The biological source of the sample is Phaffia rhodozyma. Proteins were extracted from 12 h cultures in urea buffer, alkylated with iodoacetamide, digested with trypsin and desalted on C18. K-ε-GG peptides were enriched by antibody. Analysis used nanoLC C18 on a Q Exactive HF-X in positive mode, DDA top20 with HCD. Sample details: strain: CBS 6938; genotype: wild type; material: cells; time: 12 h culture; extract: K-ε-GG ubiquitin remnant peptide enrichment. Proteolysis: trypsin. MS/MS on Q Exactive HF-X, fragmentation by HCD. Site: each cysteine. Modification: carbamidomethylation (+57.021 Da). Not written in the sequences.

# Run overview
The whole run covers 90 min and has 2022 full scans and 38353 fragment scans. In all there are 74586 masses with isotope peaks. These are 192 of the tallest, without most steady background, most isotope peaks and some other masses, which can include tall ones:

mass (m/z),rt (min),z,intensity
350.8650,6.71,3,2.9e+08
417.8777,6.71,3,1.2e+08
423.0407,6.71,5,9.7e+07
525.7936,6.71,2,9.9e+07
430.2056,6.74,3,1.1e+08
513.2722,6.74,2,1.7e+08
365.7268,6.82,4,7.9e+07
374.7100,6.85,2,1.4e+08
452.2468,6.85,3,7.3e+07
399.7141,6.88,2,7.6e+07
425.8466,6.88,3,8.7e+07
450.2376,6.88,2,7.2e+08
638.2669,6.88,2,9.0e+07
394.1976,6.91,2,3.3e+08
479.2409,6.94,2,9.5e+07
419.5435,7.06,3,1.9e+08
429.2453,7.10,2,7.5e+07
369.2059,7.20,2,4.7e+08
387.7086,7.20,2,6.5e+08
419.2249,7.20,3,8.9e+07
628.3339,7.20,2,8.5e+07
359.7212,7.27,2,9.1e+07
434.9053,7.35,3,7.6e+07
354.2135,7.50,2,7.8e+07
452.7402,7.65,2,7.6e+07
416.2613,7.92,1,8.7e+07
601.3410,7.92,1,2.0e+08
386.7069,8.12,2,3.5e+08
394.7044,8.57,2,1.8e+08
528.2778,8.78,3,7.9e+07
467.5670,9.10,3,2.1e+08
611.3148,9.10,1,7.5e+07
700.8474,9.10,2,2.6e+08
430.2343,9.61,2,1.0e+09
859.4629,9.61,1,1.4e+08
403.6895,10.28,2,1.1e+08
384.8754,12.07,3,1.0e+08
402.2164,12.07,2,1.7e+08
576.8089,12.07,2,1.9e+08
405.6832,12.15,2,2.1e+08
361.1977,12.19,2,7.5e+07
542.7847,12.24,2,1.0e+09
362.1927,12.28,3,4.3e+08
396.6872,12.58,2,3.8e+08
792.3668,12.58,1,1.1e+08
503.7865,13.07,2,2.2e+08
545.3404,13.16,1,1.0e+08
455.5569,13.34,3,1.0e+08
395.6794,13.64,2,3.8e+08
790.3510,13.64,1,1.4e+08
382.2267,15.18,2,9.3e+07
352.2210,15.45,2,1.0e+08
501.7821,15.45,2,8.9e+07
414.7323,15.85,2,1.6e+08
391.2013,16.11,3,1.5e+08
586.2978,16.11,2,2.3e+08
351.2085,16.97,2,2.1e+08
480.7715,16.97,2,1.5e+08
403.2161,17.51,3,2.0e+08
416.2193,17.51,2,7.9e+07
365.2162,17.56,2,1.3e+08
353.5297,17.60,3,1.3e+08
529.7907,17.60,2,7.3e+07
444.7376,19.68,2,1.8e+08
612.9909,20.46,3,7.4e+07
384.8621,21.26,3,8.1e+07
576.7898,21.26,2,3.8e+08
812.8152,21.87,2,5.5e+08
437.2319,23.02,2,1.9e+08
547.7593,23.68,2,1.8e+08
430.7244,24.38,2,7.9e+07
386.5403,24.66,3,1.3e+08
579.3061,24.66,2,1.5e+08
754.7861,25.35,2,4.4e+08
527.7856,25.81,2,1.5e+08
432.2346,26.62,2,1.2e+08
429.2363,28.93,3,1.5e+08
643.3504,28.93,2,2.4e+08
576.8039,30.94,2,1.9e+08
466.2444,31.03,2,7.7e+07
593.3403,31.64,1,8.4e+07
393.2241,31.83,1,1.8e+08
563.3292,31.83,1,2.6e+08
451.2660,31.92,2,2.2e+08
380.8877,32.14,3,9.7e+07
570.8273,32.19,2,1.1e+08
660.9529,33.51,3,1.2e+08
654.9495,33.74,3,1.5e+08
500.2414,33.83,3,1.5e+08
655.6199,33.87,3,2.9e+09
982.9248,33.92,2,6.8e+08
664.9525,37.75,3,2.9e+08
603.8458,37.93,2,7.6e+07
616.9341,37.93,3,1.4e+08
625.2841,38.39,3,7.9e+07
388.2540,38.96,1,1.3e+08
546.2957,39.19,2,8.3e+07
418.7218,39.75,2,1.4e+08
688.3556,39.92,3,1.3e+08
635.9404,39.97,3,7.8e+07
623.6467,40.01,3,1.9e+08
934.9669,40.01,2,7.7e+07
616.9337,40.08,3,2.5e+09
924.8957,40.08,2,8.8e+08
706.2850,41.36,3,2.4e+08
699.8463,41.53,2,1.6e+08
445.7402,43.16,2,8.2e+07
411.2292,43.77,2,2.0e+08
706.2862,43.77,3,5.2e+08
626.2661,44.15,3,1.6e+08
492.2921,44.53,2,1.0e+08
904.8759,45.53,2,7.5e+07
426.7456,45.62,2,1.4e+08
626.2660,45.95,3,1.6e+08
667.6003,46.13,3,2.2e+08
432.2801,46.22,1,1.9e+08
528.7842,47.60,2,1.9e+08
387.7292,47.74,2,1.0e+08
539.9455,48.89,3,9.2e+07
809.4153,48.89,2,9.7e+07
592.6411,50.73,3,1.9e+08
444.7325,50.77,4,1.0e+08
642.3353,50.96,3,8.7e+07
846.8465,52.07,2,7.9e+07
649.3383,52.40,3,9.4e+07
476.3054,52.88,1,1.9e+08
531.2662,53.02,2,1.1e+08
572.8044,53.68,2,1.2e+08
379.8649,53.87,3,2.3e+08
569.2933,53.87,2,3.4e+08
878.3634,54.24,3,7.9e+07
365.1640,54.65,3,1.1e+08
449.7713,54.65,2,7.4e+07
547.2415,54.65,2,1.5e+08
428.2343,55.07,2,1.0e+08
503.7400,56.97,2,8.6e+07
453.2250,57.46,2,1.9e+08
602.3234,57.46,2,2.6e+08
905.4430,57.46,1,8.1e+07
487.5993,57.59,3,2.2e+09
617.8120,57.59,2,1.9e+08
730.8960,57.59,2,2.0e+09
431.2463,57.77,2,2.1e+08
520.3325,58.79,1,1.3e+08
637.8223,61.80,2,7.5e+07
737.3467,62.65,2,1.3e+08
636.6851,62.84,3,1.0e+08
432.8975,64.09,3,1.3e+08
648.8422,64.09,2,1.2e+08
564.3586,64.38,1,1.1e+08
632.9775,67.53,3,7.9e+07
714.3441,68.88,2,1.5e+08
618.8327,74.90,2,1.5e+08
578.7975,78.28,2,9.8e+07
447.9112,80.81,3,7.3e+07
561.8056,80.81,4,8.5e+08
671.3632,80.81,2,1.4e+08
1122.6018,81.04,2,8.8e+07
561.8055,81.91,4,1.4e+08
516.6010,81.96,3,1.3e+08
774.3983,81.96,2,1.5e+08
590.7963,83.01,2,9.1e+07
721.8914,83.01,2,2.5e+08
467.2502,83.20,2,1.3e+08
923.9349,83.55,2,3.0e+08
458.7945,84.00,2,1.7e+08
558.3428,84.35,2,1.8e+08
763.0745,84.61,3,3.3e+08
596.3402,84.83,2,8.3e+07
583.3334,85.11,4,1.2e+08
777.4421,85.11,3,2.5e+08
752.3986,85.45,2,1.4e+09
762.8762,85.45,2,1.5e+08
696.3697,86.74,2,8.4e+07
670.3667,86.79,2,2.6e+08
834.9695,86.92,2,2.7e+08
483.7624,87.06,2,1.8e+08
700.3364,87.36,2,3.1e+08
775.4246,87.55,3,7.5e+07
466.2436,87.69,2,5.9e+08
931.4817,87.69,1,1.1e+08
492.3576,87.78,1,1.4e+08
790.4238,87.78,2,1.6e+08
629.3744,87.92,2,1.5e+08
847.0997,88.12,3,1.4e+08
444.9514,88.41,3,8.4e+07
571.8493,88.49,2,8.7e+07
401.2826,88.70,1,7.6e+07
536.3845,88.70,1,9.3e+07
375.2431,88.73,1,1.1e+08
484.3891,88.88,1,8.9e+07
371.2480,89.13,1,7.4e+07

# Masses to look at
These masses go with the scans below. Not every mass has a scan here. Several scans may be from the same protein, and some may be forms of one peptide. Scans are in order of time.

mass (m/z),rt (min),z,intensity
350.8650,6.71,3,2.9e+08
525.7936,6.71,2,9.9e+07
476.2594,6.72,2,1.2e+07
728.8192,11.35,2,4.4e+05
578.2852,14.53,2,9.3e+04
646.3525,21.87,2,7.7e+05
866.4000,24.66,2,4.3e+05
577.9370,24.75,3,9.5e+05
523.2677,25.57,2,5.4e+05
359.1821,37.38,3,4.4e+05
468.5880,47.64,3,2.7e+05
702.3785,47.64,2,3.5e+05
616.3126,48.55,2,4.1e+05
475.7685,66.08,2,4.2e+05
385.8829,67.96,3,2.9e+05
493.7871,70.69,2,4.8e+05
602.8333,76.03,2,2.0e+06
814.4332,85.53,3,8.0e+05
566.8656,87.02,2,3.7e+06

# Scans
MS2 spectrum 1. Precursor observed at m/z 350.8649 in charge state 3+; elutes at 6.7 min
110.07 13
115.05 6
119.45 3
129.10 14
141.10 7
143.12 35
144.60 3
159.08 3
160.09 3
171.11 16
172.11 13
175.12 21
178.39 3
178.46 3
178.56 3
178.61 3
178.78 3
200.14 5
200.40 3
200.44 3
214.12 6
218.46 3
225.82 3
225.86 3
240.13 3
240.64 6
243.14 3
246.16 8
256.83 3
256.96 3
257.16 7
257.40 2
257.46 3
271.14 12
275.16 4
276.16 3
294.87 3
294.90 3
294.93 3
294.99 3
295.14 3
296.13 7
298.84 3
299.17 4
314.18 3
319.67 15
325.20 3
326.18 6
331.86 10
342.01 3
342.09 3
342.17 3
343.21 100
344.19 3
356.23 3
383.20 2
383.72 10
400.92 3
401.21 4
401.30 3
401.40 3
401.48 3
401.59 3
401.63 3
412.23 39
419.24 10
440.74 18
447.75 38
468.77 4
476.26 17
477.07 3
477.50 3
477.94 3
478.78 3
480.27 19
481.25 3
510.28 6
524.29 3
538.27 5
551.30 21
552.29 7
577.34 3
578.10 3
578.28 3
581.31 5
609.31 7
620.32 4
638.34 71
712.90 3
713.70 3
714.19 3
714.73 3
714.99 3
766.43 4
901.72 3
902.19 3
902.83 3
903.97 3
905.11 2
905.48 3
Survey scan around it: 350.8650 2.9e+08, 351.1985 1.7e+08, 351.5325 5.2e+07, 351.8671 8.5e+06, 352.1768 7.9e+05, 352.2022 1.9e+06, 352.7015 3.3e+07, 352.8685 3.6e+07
Labelled peaks:
| m/z | ion |
|---|---|
| 175.12 | y1 |
| 246.16 | y2 |
| 343.21 | y3 |
| 172.11 | y3 2+ |
| 480.27 | y4 |
| 240.64 | y4 2+ |
| 551.30 | y5 |
| 276.16 | y5 2+ |
| 638.34 | y6 |
| 319.67 | y6 2+ |
| 440.74 | y7 2+ |
| 476.26 | y8 2+ |
| 171.11 | b2 |
| 325.20 | y3-H2O |
| 326.18 | y3-NH3 |
| 620.32 | y6-H2O |
| 143.12 | a2 |
| 159.08 | internal SA |
| 296.13 | internal SAH |
| 314.18 | internal AK(+114.04) |
| 383.20 | internal AK(+114.04)S-H2O |
| 401.21 | internal AK(+114.04)S |
| 538.27 | internal K(+114.04)SAH |
| 110.07 | imm H |
Top hit: VAK(+114.04)SAHPAR [99%]

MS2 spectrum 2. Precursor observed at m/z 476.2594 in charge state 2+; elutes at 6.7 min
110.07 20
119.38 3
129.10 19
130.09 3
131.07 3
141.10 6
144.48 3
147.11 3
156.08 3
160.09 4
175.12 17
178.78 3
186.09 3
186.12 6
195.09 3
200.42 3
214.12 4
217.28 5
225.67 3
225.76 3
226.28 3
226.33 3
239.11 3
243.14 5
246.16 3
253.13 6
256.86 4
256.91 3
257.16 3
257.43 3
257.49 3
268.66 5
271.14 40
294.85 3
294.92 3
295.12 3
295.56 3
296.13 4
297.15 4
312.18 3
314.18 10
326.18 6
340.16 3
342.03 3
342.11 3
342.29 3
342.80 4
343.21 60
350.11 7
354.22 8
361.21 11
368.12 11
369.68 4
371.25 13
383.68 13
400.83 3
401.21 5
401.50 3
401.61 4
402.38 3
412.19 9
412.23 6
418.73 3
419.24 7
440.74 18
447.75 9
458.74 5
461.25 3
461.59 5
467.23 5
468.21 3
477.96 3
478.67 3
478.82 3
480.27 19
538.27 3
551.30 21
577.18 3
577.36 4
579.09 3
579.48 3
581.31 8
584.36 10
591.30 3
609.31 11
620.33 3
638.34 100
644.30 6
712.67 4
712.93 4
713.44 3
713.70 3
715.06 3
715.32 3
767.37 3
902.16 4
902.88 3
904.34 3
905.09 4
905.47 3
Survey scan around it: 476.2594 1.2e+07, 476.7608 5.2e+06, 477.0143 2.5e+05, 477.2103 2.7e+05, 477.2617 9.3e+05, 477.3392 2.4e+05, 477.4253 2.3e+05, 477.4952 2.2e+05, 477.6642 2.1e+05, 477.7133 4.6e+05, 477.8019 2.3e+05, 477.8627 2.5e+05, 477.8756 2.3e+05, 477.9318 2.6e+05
Against scan 1, the neutral mass is about 99.07 Da lighter. Shared peaks include scan 1's y1, y2, y3, y4, y5, y6 and y7 2+.
Labelled peaks:
| m/z | ion |
|---|---|
| 175.12 | y1 |
| 246.16 | y2 |
| 343.21 | y3 |
| 480.27 | y4 |
| 551.30 | y5 |
| 638.34 | y6 |
| 440.74 | y7 2+ |
| 314.18 | b2 |
| 401.21 | b3 |
| 609.31 | b5 |
| 326.18 | y3-NH3 |
| 620.33 | y6-H2O |
| 297.15 | b2-NH3 |
| 591.30 | b5-H2O |
| 581.31 | a5 |
| 296.13 | internal SAH |
| 538.27 | internal K(+114.04)SAH |
| 110.07 | imm H |
Top hit: AK(+114.04)SAHPAR [99%]

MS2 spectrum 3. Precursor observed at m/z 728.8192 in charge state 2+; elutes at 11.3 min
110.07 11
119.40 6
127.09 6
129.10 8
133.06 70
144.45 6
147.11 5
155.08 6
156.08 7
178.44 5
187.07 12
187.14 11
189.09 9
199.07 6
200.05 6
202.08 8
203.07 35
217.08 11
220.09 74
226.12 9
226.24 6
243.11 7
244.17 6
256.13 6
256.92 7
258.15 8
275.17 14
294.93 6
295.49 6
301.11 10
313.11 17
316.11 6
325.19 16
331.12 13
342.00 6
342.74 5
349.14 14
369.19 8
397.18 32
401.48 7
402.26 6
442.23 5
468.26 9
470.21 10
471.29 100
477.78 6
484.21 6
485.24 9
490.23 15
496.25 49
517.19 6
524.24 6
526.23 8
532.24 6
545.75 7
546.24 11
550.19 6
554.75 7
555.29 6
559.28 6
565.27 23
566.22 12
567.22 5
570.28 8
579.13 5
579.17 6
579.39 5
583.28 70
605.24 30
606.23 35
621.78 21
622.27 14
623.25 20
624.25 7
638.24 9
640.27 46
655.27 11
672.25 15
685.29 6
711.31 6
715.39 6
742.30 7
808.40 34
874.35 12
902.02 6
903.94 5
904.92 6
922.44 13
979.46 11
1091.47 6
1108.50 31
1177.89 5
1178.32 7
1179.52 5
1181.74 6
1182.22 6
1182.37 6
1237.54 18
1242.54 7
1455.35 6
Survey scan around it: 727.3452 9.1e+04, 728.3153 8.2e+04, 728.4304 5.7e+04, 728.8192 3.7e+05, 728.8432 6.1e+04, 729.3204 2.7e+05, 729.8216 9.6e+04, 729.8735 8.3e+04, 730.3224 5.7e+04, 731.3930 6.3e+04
Labelled peaks:
| m/z | ion |
|---|---|
| 133.06 | y1 |
| 220.09 | y2 |
| 349.14 | y3 |
| 874.35 | y8 |
| 189.09 | b2 |
| 397.18 | b4 |
| 496.25 | b5 |
| 583.28 | b6 |
| 808.40 | b8 |
| 922.44 | b9 |
| 979.46 | b10 |
| 490.23 | b10 2+ |
| 1108.50 | b11 |
| 554.75 | b11 2+ |
| 1237.54 | b12 |
| 202.08 | y2-H2O |
| 203.07 | y2-NH3 |
| 331.12 | y3-H2O |
| 517.19 | y5-H2O |
| 565.27 | b6-H2O |
| 1091.47 | b11-NH3 |
| 545.75 | b11-H2O 2+ |
| 546.24 | b11-NH3 2+ |
| 369.19 | a4 |
| 468.26 | a5 |
| 555.29 | a6 |
| 187.07 | internal GE |
| 226.12 | internal PQ |
| 243.11 | internal QN |
| 301.11 | internal NGE |
| 316.11 | internal GEE |
| 526.23 | internal PQNGE |
| 655.27 | internal PQNGEE |
| 110.07 | imm H |
Top hit: TSAHVSPQNGEESN [99%]

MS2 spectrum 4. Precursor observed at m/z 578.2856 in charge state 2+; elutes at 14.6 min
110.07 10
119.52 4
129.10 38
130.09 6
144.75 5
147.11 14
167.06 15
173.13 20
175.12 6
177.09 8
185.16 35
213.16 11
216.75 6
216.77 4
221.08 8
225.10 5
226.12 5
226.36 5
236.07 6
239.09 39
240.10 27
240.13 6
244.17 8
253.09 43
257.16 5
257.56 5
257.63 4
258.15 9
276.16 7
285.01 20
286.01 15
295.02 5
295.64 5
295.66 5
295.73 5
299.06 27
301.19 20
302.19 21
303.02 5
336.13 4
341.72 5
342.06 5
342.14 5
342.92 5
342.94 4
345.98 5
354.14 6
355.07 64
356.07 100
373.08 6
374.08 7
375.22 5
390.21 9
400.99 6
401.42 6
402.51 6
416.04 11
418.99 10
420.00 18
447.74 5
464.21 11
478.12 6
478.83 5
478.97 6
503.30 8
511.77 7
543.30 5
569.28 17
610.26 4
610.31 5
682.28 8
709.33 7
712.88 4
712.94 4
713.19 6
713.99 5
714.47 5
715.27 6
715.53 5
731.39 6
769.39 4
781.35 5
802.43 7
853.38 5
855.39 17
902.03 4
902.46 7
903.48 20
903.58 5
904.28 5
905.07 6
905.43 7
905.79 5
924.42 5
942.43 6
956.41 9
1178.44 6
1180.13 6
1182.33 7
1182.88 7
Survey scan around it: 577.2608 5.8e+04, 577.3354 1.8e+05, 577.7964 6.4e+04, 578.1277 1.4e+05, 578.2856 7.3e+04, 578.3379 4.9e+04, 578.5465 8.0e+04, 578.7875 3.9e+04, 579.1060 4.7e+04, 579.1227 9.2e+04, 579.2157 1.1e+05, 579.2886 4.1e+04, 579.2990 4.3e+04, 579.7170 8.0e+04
Labelled peaks:
| m/z | ion |
|---|---|
| 147.11 | y1 |
| 276.16 | y2 |
| 375.22 | y3 |
| 731.39 | y6 |
| 802.43 | y7 |
| 903.48 | y8 |
| 253.09 | b2 |
| 354.14 | b3 |
| 682.28 | b6 |
| 781.35 | b7 |
| 129.10 | y1-H2O |
| 130.09 | y1-NH3 |
| 258.15 | y2-H2O |
| 511.77 | y9-H2O 2+ |
| 336.13 | b3-H2O |
| 225.10 | a2 |
| 569.28 | precursor-H2O 2+ |
| 110.07 | imm H |
Top hit: DHTAEQVVEK [99%]

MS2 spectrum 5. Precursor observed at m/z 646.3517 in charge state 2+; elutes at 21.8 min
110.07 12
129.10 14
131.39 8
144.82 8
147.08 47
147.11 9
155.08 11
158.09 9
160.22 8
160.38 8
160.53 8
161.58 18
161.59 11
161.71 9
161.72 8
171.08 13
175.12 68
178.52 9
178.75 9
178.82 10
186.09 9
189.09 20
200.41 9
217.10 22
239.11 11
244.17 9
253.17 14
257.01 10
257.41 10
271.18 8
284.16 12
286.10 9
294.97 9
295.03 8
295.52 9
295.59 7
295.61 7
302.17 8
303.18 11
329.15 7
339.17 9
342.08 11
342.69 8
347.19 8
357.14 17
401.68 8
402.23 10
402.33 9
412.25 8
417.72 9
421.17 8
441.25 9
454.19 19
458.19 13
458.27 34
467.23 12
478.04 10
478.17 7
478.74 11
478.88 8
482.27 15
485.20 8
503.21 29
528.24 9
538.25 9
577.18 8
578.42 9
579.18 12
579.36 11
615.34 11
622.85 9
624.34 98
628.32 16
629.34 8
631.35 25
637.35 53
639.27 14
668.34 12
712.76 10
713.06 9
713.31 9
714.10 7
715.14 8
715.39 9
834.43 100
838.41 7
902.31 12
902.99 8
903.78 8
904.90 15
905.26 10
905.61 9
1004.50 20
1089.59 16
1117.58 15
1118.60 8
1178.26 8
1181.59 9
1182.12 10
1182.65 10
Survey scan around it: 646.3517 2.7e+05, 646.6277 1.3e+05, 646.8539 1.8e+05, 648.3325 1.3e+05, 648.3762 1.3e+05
Labelled peaks:
| m/z | ion |
|---|---|
| 175.12 | y1 |
| 834.43 | y8 |
| 417.72 | y8 2+ |
| 189.09 | b2 |
| 302.17 | b3 |
| 458.27 | b4 |
| 1004.50 | b10 |
| 1117.58 | b11 |
| 158.09 | y1-NH3 |
| 271.18 | y2-NH3 |
| 171.08 | b2-H2O |
| 284.16 | b3-H2O |
| 441.25 | b4-NH3 |
| 1089.59 | a11 |
| 637.35 | precursor-H2O 2+ |
Top hit: TSLRPTSSSSIR [70%]; something else [30%]

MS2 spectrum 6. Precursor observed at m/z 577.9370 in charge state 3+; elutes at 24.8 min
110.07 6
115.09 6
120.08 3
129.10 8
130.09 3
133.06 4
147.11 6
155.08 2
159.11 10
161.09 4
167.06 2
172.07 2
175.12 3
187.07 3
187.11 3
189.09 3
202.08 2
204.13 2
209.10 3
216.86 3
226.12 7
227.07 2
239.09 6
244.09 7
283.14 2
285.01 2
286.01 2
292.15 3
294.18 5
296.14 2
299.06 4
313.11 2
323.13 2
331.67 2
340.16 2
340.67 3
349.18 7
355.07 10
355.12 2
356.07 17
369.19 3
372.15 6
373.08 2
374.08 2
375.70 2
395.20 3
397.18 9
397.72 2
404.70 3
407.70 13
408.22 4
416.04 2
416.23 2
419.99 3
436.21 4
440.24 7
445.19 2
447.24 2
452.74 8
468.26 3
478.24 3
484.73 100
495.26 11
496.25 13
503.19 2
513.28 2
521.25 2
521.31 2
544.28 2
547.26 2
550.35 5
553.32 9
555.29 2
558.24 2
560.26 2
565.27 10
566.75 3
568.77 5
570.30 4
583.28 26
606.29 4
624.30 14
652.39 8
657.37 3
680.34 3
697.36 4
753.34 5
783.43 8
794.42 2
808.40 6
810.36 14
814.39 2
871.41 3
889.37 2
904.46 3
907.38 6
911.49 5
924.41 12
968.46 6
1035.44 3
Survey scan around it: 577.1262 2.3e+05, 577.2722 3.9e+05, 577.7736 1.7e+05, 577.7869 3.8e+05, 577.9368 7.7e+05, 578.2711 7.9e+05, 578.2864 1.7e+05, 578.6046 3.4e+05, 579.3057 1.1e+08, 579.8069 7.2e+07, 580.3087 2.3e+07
Relative to scan 3, this peptide measures about 275.17 Da heavier. Recurring here: scan 3's b2, b4, b5, b6 and b8. Shifted by that mass: scan 3's y1 to 408.22 (y3 here), y2 to 495.26 (y4 here), y3 to 624.30 (y5 here).
Labelled peaks:
| m/z | ion |
|---|---|
| 147.11 | y1 |
| 294.18 | y2 |
| 408.22 | y3 |
| 495.26 | y4 |
| 624.30 | y5 |
| 753.34 | y6 |
| 810.36 | y7 |
| 924.41 | y8 |
| 189.09 | b2 |
| 397.18 | b4 |
| 496.25 | b5 |
| 583.28 | b6 |
| 292.15 | b6 2+ |
| 680.34 | b7 |
| 340.67 | b7 2+ |
| 808.40 | b8 |
| 404.70 | b8 2+ |
| 129.10 | y1-H2O |
| 130.09 | y1-NH3 |
| 606.29 | y5-H2O |
| 907.38 | y8-NH3 |
| 1035.44 | y9-NH3 |
| 566.75 | y10-NH3 2+ |
| 565.27 | b6-H2O |
| 283.14 | b6-H2O 2+ |
| 331.67 | b7-H2O 2+ |
| 161.09 | a2 |
| 468.26 | a5 |
| 555.29 | a6 |
| 296.14 | internal SAH |
| 340.16 | internal PQN |
| 395.20 | internal SAHV |
| 110.07 | imm H |
| 120.08 | imm F |
Top hit: TSAHVSPQNGEESNFK [99%]

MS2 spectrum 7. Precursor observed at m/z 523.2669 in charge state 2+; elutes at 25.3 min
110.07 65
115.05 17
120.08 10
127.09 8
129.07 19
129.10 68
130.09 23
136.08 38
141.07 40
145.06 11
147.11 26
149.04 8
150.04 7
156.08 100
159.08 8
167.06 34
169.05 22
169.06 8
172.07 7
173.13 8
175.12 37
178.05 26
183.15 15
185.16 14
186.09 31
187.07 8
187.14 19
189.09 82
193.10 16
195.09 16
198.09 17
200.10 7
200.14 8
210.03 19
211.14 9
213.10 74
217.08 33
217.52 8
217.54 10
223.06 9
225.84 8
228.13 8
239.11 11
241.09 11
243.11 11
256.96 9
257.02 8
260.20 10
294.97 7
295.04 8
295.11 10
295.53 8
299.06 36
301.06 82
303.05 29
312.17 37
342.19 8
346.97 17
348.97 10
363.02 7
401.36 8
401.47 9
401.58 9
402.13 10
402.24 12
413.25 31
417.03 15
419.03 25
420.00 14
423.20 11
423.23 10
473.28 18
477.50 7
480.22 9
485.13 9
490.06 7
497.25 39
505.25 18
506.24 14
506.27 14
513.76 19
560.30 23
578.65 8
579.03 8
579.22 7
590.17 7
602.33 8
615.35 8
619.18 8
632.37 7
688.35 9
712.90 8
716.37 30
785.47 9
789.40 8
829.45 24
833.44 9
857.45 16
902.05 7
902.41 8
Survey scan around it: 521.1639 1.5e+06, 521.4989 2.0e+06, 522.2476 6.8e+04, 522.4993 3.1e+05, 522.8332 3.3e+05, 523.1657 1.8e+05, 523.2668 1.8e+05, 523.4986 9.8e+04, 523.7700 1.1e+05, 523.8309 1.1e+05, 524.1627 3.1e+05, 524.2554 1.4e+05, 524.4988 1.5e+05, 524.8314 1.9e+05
Labelled peaks:
| m/z | ion |
|---|---|
| 175.12 | y1 |
| 402.24 | y3 |
| 473.28 | y4 |
| 602.33 | y5 |
| 716.37 | y6 |
| 829.45 | y7 |
| 217.08 | b2 |
| 189.09 | a2 |
Top hit: SELNEAQVR [90%]

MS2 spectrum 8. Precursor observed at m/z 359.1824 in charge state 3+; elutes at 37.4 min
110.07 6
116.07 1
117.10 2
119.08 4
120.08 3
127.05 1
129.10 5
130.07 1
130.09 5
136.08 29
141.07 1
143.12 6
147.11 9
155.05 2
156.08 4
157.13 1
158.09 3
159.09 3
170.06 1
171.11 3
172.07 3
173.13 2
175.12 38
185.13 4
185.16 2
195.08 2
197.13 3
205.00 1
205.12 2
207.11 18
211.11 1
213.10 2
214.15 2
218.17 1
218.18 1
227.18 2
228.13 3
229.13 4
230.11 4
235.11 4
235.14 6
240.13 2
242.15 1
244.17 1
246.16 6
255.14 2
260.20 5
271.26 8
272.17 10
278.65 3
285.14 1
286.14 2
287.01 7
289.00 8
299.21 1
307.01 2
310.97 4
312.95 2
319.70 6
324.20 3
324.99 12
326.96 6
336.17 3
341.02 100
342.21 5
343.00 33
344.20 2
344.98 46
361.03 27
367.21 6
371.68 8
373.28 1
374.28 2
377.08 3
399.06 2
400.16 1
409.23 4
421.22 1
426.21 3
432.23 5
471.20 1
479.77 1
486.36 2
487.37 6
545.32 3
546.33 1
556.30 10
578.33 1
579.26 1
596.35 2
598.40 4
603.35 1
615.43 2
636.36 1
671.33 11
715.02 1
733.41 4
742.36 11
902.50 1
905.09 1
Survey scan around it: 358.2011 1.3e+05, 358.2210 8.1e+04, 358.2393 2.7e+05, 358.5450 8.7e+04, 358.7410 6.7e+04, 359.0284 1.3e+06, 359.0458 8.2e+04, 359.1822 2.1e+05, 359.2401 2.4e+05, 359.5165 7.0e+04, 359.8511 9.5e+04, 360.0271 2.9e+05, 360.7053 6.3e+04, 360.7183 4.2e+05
Labelled peaks:
| m/z | ion |
|---|---|
| 175.12 | y1 |
| 272.17 | y2 |
| 409.23 | y3 |
| 205.12 | y3 2+ |
| 556.30 | y4 |
| 278.65 | y4 2+ |
| 671.33 | y5 |
| 336.17 | y5 2+ |
| 742.36 | y6 |
| 371.68 | y6 2+ |
| 421.22 | y7 2+ |
| 235.11 | b2 |
| 158.09 | y1-NH3 |
| 255.14 | y2-NH3 |
| 207.11 | a2 |
| 286.14 | internal VAD |
| 400.16 | internal DFH |
| 471.20 | internal ADFH |
| 110.07 | imm H |
| 120.08 | imm F |
| 136.08 | imm Y |
Top hit: AYVADFHPR [99%]

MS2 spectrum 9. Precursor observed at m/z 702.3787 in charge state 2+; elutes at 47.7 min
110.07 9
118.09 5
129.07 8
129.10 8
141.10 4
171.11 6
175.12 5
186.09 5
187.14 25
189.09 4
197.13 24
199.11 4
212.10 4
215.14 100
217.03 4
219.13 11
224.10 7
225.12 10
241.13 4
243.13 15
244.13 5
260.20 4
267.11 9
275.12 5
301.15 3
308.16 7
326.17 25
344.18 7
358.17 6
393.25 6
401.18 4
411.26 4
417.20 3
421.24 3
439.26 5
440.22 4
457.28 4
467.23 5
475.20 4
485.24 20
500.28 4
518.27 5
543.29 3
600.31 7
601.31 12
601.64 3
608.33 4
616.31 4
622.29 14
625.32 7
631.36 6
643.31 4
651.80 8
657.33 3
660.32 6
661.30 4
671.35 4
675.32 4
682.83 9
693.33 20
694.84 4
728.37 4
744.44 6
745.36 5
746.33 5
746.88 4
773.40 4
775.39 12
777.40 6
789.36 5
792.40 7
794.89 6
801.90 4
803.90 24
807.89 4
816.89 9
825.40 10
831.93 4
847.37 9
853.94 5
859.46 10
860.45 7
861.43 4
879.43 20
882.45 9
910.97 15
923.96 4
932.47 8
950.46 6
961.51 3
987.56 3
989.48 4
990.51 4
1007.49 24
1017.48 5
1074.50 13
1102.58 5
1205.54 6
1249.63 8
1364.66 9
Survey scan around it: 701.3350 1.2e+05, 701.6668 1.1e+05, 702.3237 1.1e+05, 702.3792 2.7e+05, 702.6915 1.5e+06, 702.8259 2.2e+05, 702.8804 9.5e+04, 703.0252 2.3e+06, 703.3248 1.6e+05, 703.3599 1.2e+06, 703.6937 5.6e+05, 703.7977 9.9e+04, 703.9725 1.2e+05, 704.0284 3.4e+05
Labelled peaks:
| m/z | ion |
|---|---|
| 175.12 | y1 |
| 518.27 | y4 |
| 631.36 | y5 |
| 744.44 | y6 |
| 859.46 | y7 |
| 987.56 | y8 |
| 1102.58 | y9 |
| 608.33 | y10 2+ |
| 189.09 | b2 |
| 417.20 | b4 |
| 660.32 | b6 |
| 773.40 | b7 |
| 543.29 | y9-NH3 2+ |
Top hit: TSLDKDILSQQR [90%]
Another precursor seems to contribute: TPMGGLTSSMEHR, charge 2, m/z 702.33; its peaks: b2 199.11, b8 745.36, y6 746.33, y7 847.37, y9 1017.48, y10 1074.50, y11 1205.54

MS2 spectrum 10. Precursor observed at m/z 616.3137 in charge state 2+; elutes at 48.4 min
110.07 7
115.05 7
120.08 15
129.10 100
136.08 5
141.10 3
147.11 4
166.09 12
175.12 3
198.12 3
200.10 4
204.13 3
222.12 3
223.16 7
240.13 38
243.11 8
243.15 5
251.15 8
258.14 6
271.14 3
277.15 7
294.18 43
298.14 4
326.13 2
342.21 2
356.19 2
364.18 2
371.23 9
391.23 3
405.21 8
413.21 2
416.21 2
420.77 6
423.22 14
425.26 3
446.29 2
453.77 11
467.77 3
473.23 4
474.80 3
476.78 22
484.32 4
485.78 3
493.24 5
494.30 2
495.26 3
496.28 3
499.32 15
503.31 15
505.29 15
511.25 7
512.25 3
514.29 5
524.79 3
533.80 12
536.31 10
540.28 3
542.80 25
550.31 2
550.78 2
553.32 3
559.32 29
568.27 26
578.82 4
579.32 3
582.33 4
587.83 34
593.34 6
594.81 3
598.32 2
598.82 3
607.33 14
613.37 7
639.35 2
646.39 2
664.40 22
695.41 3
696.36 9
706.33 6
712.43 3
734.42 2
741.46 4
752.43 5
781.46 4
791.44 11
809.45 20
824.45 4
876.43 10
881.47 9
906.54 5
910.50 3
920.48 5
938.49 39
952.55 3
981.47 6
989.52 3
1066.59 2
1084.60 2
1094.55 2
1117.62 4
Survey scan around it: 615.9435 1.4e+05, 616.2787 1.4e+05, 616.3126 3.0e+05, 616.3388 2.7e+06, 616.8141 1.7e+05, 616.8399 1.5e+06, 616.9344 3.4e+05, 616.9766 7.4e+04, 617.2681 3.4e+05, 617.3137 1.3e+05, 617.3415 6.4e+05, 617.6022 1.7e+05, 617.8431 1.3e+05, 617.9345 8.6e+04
Labelled peaks:
| m/z | ion |
|---|---|
| 147.11 | y1 |
| 204.13 | y2 |
| 416.21 | y4 |
| 473.23 | y5 |
| 981.47 | y9 |
| 1094.55 | y10 |
| 251.15 | b2 |
| 129.10 | y1-H2O |
| 364.18 | b3-H2O |
| 223.16 | a2 |
| 110.07 | imm H |
| 136.08 | imm Y |
Top hit: HLMYTLGPDGK [90%]

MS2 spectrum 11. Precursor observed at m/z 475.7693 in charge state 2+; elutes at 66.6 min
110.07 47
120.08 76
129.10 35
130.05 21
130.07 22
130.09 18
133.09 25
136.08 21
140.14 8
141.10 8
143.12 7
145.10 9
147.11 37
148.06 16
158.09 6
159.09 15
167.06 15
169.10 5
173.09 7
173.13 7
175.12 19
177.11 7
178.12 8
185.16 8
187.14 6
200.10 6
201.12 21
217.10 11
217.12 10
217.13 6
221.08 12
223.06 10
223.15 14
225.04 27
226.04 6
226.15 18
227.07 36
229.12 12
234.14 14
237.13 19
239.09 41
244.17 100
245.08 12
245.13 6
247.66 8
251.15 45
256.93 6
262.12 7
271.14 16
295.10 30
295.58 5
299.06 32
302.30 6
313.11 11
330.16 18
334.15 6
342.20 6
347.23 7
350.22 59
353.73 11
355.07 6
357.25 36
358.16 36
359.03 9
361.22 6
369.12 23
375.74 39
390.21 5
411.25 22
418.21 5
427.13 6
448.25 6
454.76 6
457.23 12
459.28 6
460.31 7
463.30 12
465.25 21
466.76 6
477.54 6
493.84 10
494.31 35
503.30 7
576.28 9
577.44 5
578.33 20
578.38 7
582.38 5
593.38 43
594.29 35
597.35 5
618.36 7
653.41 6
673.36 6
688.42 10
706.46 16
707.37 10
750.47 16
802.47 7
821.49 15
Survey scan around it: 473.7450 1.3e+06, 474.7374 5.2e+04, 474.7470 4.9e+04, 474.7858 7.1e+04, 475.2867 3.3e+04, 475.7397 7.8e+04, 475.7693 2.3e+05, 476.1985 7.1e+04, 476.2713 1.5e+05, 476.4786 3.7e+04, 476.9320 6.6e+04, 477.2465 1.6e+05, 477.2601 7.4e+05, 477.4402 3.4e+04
Labelled peaks:
| m/z | ion |
|---|---|
| 147.11 | y1 |
| 244.17 | y2 |
| 357.25 | y3 |
| 494.31 | y4 |
| 247.66 | y4 2+ |
| 593.38 | y5 |
| 706.46 | y6 |
| 353.73 | y6 2+ |
| 821.49 | y7 |
| 411.25 | y7 2+ |
| 130.05 | b1 |
| 245.08 | b2 |
| 358.16 | b3 |
| 457.23 | b4 |
| 594.29 | b5 |
| 707.37 | b6 |
| 129.10 | y1-H2O |
| 130.09 | y1-NH3 |
| 226.15 | y2-H2O |
| 227.07 | b2-H2O |
| 576.28 | b5-H2O |
| 330.16 | a3 |
| 466.76 | precursor-H2O 2+ |
| 350.22 | internal LVH |
| 463.30 | internal LVHL |
| 465.25 | internal DLVH |
| 110.07 | imm H |
Top hit: (+42.01)-SDLVHLPK [99%]

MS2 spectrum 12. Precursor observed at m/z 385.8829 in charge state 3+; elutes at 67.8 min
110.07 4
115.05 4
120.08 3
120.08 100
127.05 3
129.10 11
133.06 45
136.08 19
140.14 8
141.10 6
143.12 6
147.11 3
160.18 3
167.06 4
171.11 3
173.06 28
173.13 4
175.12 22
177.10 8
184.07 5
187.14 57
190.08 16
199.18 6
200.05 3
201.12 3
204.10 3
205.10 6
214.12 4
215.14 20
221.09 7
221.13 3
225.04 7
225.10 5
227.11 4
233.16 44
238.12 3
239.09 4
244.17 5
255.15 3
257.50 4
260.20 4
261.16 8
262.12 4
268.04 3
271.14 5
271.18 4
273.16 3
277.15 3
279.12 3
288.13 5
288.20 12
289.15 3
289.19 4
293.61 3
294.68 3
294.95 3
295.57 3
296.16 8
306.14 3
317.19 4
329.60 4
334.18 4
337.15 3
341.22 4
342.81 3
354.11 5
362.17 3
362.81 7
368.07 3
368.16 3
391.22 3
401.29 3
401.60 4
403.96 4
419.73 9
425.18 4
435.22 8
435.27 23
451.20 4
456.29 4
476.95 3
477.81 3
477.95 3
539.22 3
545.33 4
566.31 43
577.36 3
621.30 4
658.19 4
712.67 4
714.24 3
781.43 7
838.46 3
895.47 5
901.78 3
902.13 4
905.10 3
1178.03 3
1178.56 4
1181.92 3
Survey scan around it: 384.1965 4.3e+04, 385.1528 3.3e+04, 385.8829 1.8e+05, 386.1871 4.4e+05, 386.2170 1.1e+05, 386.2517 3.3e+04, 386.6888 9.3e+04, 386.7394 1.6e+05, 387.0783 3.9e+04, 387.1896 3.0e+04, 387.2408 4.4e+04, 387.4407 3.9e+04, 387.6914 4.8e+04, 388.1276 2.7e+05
Labelled peaks:
| m/z | ion |
|---|---|
| 175.12 | y1 |
| 288.20 | y2 |
| 435.27 | y3 |
| 566.31 | y4 |
| 895.47 | y6 |
| 261.16 | b2 |
| 271.18 | y2-NH3 |
| 233.16 | a2 |
| 120.08 | imm F |
Top hit: FISK(+114.04)MFLR [65%]; something else [35%]

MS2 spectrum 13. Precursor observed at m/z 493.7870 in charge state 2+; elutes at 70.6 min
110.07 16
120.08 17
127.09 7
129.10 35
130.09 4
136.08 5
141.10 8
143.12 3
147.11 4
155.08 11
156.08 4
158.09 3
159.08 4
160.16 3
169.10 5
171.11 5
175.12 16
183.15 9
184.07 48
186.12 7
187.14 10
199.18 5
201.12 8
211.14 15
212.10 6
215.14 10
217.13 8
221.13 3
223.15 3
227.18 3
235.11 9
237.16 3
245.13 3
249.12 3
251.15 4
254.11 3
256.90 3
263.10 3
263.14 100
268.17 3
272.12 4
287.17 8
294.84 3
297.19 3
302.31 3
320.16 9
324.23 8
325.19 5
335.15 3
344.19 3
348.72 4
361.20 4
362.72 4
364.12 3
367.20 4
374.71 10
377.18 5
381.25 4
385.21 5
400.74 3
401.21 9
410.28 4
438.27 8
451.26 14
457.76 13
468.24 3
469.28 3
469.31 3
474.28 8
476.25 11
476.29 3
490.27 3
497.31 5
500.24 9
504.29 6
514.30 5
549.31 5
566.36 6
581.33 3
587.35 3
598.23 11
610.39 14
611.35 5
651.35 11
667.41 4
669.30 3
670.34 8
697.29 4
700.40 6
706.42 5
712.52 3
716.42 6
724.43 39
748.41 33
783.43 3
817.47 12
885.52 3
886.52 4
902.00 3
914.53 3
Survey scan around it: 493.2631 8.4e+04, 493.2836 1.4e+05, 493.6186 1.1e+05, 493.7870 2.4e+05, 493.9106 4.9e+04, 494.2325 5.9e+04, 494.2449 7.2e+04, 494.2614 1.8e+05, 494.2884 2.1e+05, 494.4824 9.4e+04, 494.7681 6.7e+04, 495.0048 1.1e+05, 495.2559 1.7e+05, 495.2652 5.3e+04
Labelled peaks:
| m/z | ion |
|---|---|
| 263.14 | y2 |
| 320.16 | y3 |
| 377.18 | y4 |
| 490.27 | y5 |
| 700.40 | y7 |
| 885.52 | y9 |
| 159.08 | b2 |
| 287.17 | b3 |
| 497.31 | b5 |
| 610.39 | b6 |
| 667.41 | b7 |
| 724.43 | b8 |
| 362.72 | b8 2+ |
| 245.13 | y2-H2O |
| 367.20 | b4-NH3 |
| 706.42 | b8-H2O |
| 469.31 | a5 |
| 212.10 | internal GGP |
| 324.23 | internal PLI |
| 325.19 | internal IGGP |
| 381.25 | internal PLIG |
| 438.27 | internal PLIGG |
| 120.08 | imm F |
Top hit: TGKPLIGGPF [99%]

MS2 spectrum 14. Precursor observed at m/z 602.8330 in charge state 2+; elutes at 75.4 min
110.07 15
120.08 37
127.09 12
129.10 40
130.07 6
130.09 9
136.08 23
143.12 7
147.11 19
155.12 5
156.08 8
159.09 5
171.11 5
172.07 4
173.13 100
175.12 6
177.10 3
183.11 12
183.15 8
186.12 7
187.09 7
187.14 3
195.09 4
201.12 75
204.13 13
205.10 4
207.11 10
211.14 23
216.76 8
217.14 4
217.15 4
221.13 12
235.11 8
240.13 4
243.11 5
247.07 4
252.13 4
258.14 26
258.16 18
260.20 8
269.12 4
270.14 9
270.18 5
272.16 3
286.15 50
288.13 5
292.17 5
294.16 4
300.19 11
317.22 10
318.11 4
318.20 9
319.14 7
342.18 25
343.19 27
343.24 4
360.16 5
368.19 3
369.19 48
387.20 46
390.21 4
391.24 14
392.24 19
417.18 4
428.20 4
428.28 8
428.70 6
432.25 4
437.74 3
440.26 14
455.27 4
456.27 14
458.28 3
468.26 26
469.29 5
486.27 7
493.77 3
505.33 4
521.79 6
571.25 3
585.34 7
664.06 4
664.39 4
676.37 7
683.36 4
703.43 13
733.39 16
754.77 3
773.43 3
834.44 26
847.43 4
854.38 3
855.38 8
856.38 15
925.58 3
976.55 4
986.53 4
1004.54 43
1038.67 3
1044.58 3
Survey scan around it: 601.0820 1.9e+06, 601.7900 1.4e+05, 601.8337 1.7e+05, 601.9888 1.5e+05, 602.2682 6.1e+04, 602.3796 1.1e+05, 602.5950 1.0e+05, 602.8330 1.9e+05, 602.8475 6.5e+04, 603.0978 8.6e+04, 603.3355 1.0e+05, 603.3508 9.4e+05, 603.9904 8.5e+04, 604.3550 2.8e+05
Labelled peaks:
| m/z | ion |
|---|---|
| 147.11 | y1 |
| 317.22 | y3 |
| 432.25 | y4 |
| 676.37 | y6 |
| 733.39 | y7 |
| 834.44 | y8 |
| 1004.54 | y10 |
| 201.12 | b2 |
| 258.14 | b3 |
| 129.10 | y1-H2O |
| 130.09 | y1-NH3 |
| 300.19 | y3-NH3 |
| 986.53 | y10-H2O |
| 493.77 | y10-H2O 2+ |
| 183.11 | b2-H2O |
| 240.13 | b3-H2O |
| 173.13 | a2 |
| 270.18 | internal VGL |
| 272.16 | internal GLT |
| 360.16 | internal PFD |
| 417.18 | internal GPFD |
| 120.08 | imm F |
Top hit: TVGLTGPFDAVK [99%]

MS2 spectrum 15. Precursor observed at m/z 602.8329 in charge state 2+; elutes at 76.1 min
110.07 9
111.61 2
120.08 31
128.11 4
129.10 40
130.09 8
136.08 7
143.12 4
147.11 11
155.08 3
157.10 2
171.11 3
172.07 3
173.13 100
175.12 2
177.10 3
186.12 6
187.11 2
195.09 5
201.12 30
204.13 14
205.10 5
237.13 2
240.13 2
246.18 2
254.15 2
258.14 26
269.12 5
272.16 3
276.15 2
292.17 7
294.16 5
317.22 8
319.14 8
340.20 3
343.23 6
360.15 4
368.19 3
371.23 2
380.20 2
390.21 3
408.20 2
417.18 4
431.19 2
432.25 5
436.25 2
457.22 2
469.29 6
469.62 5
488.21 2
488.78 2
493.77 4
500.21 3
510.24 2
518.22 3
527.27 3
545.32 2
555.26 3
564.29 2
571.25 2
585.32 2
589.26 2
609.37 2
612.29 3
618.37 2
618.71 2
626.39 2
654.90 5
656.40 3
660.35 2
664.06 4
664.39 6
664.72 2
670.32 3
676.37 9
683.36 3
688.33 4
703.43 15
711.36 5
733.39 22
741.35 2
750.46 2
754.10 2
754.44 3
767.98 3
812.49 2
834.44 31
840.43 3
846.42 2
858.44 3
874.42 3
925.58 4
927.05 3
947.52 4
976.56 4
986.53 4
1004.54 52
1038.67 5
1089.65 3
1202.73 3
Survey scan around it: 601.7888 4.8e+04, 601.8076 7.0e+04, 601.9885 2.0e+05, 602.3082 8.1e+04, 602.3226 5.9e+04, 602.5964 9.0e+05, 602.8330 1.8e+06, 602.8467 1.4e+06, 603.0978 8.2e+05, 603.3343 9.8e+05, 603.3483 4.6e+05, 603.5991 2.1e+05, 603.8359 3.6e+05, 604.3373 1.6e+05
Same precursor as scan 14. Shared peaks include that scan's b3, y1, y3, y4, y6, y7, y8 and y10.
Labelled peaks:
| m/z | ion |
|---|---|
| 147.11 | y1 |
| 246.18 | y2 |
| 317.22 | y3 |
| 432.25 | y4 |
| 676.37 | y6 |
| 733.39 | y7 |
| 834.44 | y8 |
| 947.52 | y9 |
| 1004.54 | y10 |
| 201.12 | b2 |
| 258.14 | b3 |
| 371.23 | b4 |
| 129.10 | y1-H2O |
| 130.09 | y1-NH3 |
| 986.53 | y10-H2O |
| 493.77 | y10-H2O 2+ |
| 240.13 | b3-H2O |
| 173.13 | a2 |
| 343.23 | a4 |
| 143.12 | internal GL-CO |
| 155.08 | internal GP |
| 157.10 | internal VG |
| 171.11 | internal GL |
| 254.15 | internal GLT-H2O |
| 272.16 | internal GLT |
| 360.15 | internal PFD |
| 417.18 | internal GPFD |
| 431.19 | internal PFDA |
| 120.08 | imm F |
Top hit: TVGLTGPFDAVK [99%]

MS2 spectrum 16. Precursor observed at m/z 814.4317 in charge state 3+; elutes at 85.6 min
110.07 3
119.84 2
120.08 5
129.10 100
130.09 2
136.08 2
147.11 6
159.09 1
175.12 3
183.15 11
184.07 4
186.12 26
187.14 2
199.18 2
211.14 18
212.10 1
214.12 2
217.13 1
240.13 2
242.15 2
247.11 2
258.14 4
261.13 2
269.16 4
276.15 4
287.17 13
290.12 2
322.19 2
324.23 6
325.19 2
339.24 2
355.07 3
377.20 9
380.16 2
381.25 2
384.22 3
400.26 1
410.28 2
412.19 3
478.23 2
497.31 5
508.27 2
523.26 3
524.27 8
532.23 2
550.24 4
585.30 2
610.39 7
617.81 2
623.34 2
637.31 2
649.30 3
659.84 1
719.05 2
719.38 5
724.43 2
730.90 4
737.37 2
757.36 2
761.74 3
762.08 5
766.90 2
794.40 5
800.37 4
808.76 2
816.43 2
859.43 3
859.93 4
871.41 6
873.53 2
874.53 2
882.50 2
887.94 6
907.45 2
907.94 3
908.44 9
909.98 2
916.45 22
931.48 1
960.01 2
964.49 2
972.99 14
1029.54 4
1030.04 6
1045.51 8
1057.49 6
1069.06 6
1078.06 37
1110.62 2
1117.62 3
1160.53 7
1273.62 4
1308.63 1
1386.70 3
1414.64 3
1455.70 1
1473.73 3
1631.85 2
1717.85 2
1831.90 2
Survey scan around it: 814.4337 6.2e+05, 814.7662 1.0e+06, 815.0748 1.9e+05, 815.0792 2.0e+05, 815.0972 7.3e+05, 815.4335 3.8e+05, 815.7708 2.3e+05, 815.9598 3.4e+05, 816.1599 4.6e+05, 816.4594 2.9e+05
Against scan 13, the neutral mass is about 1454.71 Da heavier. Shared peaks include scan 13's b3, b5, b6 and b8. Moved by the same mass: that scan's y2 to 1717.85 (y15 here), y4 to 1831.90 (y17 here).
Labelled peaks:
| m/z | ion |
|---|---|
| 147.11 | y1 |
| 276.15 | y2 |
| 377.20 | y3 |
| 524.27 | y4 |
| 623.34 | y5 |
| 794.40 | y7 |
| 908.44 | y8 |
| 1045.51 | y9 |
| 523.26 | y9 2+ |
| 1160.53 | y10 |
| 1273.62 | y11 |
| 637.31 | y11 2+ |
| 1386.70 | y12 |
| 1473.73 | y13 |
| 1717.85 | y15 |
| 859.43 | y15 2+ |
| 887.94 | y16 2+ |
| 1831.90 | y17 |
| 916.45 | y17 2+ |
| 972.99 | y18 2+ |
| 1029.54 | y19 2+ |
| 1078.06 | y20 2+ |
| 719.05 | y20 3+ |
| 761.74 | y21 3+ |
| 287.17 | b3 |
| 384.22 | b4 |
| 497.31 | b5 |
| 610.39 | b6 |
| 724.43 | b8 |
| 909.98 | b18 2+ |
| 129.10 | y1-H2O |
| 130.09 | y1-NH3 |
| 258.14 | y2-H2O |
| 719.38 | y6-H2O |
| 907.45 | y17-H2O 2+ |
| 907.94 | y17-NH3 2+ |
| 964.49 | y18-NH3 2+ |
| 1069.06 | y20-H2O 2+ |
| 269.16 | b3-H2O |
| 808.76 | precursor-NH3 3+ |
| 183.15 | internal PL-CO |
| 186.12 | internal GK |
| 211.14 | internal PL |
| 212.10 | internal GGP |
| 214.12 | internal NV |
| 324.23 | internal PLI |
| 325.19 | internal IGGP |
| 339.24 | internal KPL |
| 381.25 | internal PLIG |
| 110.07 | imm H |
| 120.08 | imm F |
| 762.08 | y21 3+ 13C |
| 859.93 | y15 2+ 13C |
| 1030.04 | y19 2+ 13C |
Top hit: TGKPLIGGPFSLLDHNGNVFTEK [99%]

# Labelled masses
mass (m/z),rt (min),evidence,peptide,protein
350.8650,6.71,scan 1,VAK(+114.04)SAHPAR,H/ACA ribonucleoprotein complex subunit NOP10 (A0A0F7SYB5)
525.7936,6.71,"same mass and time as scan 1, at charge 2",VAK(+114.04)SAHPAR,H/ACA ribonucleoprotein complex subunit NOP10 (A0A0F7SYB5)
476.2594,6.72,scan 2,AK(+114.04)SAHPAR,H/ACA ribonucleoprotein complex subunit NOP10 (A0A0F7SYB5)
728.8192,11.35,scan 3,TSAHVSPQNGEESN,Probable sco1-involved in stabilization of cox1p and cox2p (A0A0F7SLH0)
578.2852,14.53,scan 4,DHTAEQVVEK,Probable sco1-involved in stabilization of cox1p and cox2p (A0A0F7SLH0)
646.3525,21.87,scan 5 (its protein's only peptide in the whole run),TSLRPTSSSSIR (uncertain),"Transcriptional regulators binding to the GC-rich sequences (A0A0F7SGU3), if the peptide is right (rests on one peptide)"
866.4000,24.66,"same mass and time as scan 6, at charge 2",TSAHVSPQNGEESNFK,Probable sco1-involved in stabilization of cox1p and cox2p (A0A0F7SLH0)
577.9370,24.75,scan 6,TSAHVSPQNGEESNFK,Probable sco1-involved in stabilization of cox1p and cox2p (A0A0F7SLH0)
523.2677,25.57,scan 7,SELNEAQVR,Small nuclear ribonucleoprotein Sm D2 (A0A0F7SKR0)
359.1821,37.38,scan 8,AYVADFHPR,Probable sco1-involved in stabilization of cox1p and cox2p (A0A0F7SLH0)
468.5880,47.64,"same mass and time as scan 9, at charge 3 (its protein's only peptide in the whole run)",TSLDKDILSQQR,Uncharacterized protein (A0A0F7SUD1) (rests on one peptide)
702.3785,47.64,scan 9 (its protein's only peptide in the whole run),TSLDKDILSQQR,Uncharacterized protein (A0A0F7SUD1) (rests on one peptide)
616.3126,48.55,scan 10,HLMYTLGPDGK,H/ACA ribonucleoprotein complex subunit NOP10 (A0A0F7SYB5)
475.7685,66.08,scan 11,(+42.01)-SDLVHLPK,Small nuclear ribonucleoprotein Sm D2 (A0A0F7SKR0)
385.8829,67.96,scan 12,FISK(+114.04)MFLR (uncertain),"Small nuclear ribonucleoprotein Sm D2 (A0A0F7SKR0), if the peptide is right"
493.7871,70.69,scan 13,TGKPLIGGPF,Probable sco1-involved in stabilization of cox1p and cox2p (A0A0F7SLH0)
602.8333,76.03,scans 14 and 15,TVGLTGPFDAVK,Probable sco1-involved in stabilization of cox1p and cox2p (A0A0F7SLH0)
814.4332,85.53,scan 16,TGKPLIGGPFSLLDHNGNVFTEK,Probable sco1-involved in stabilization of cox1p and cox2p (A0A0F7SLH0)
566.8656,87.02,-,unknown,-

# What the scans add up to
- Scans 1, 2 and 10: 3 peptides of H/ACA ribonucleoprotein complex subunit NOP10 (A0A0F7SYB5, Phaffia rhodozyma). These scans cover residues 2-12 and 26-34 of its 64 residues.
- Scans 3, 4, 6, 8, 13, 14, 15 and 16: 7 peptides of Probable sco1-involved in stabilization of cox1p and cox2p (A0A0F7SLH0, Phaffia rhodozyma). These scans cover residues 57-72, 133-155, 216-236 and 282-291 of its 312 residues.
- Scans 7 and 11: 2 peptides of Small nuclear ribonucleoprotein Sm D2 (A0A0F7SKR0, Phaffia rhodozyma). These scans cover residues 2-18 of its 85 residues. Scan 12 may belong here too.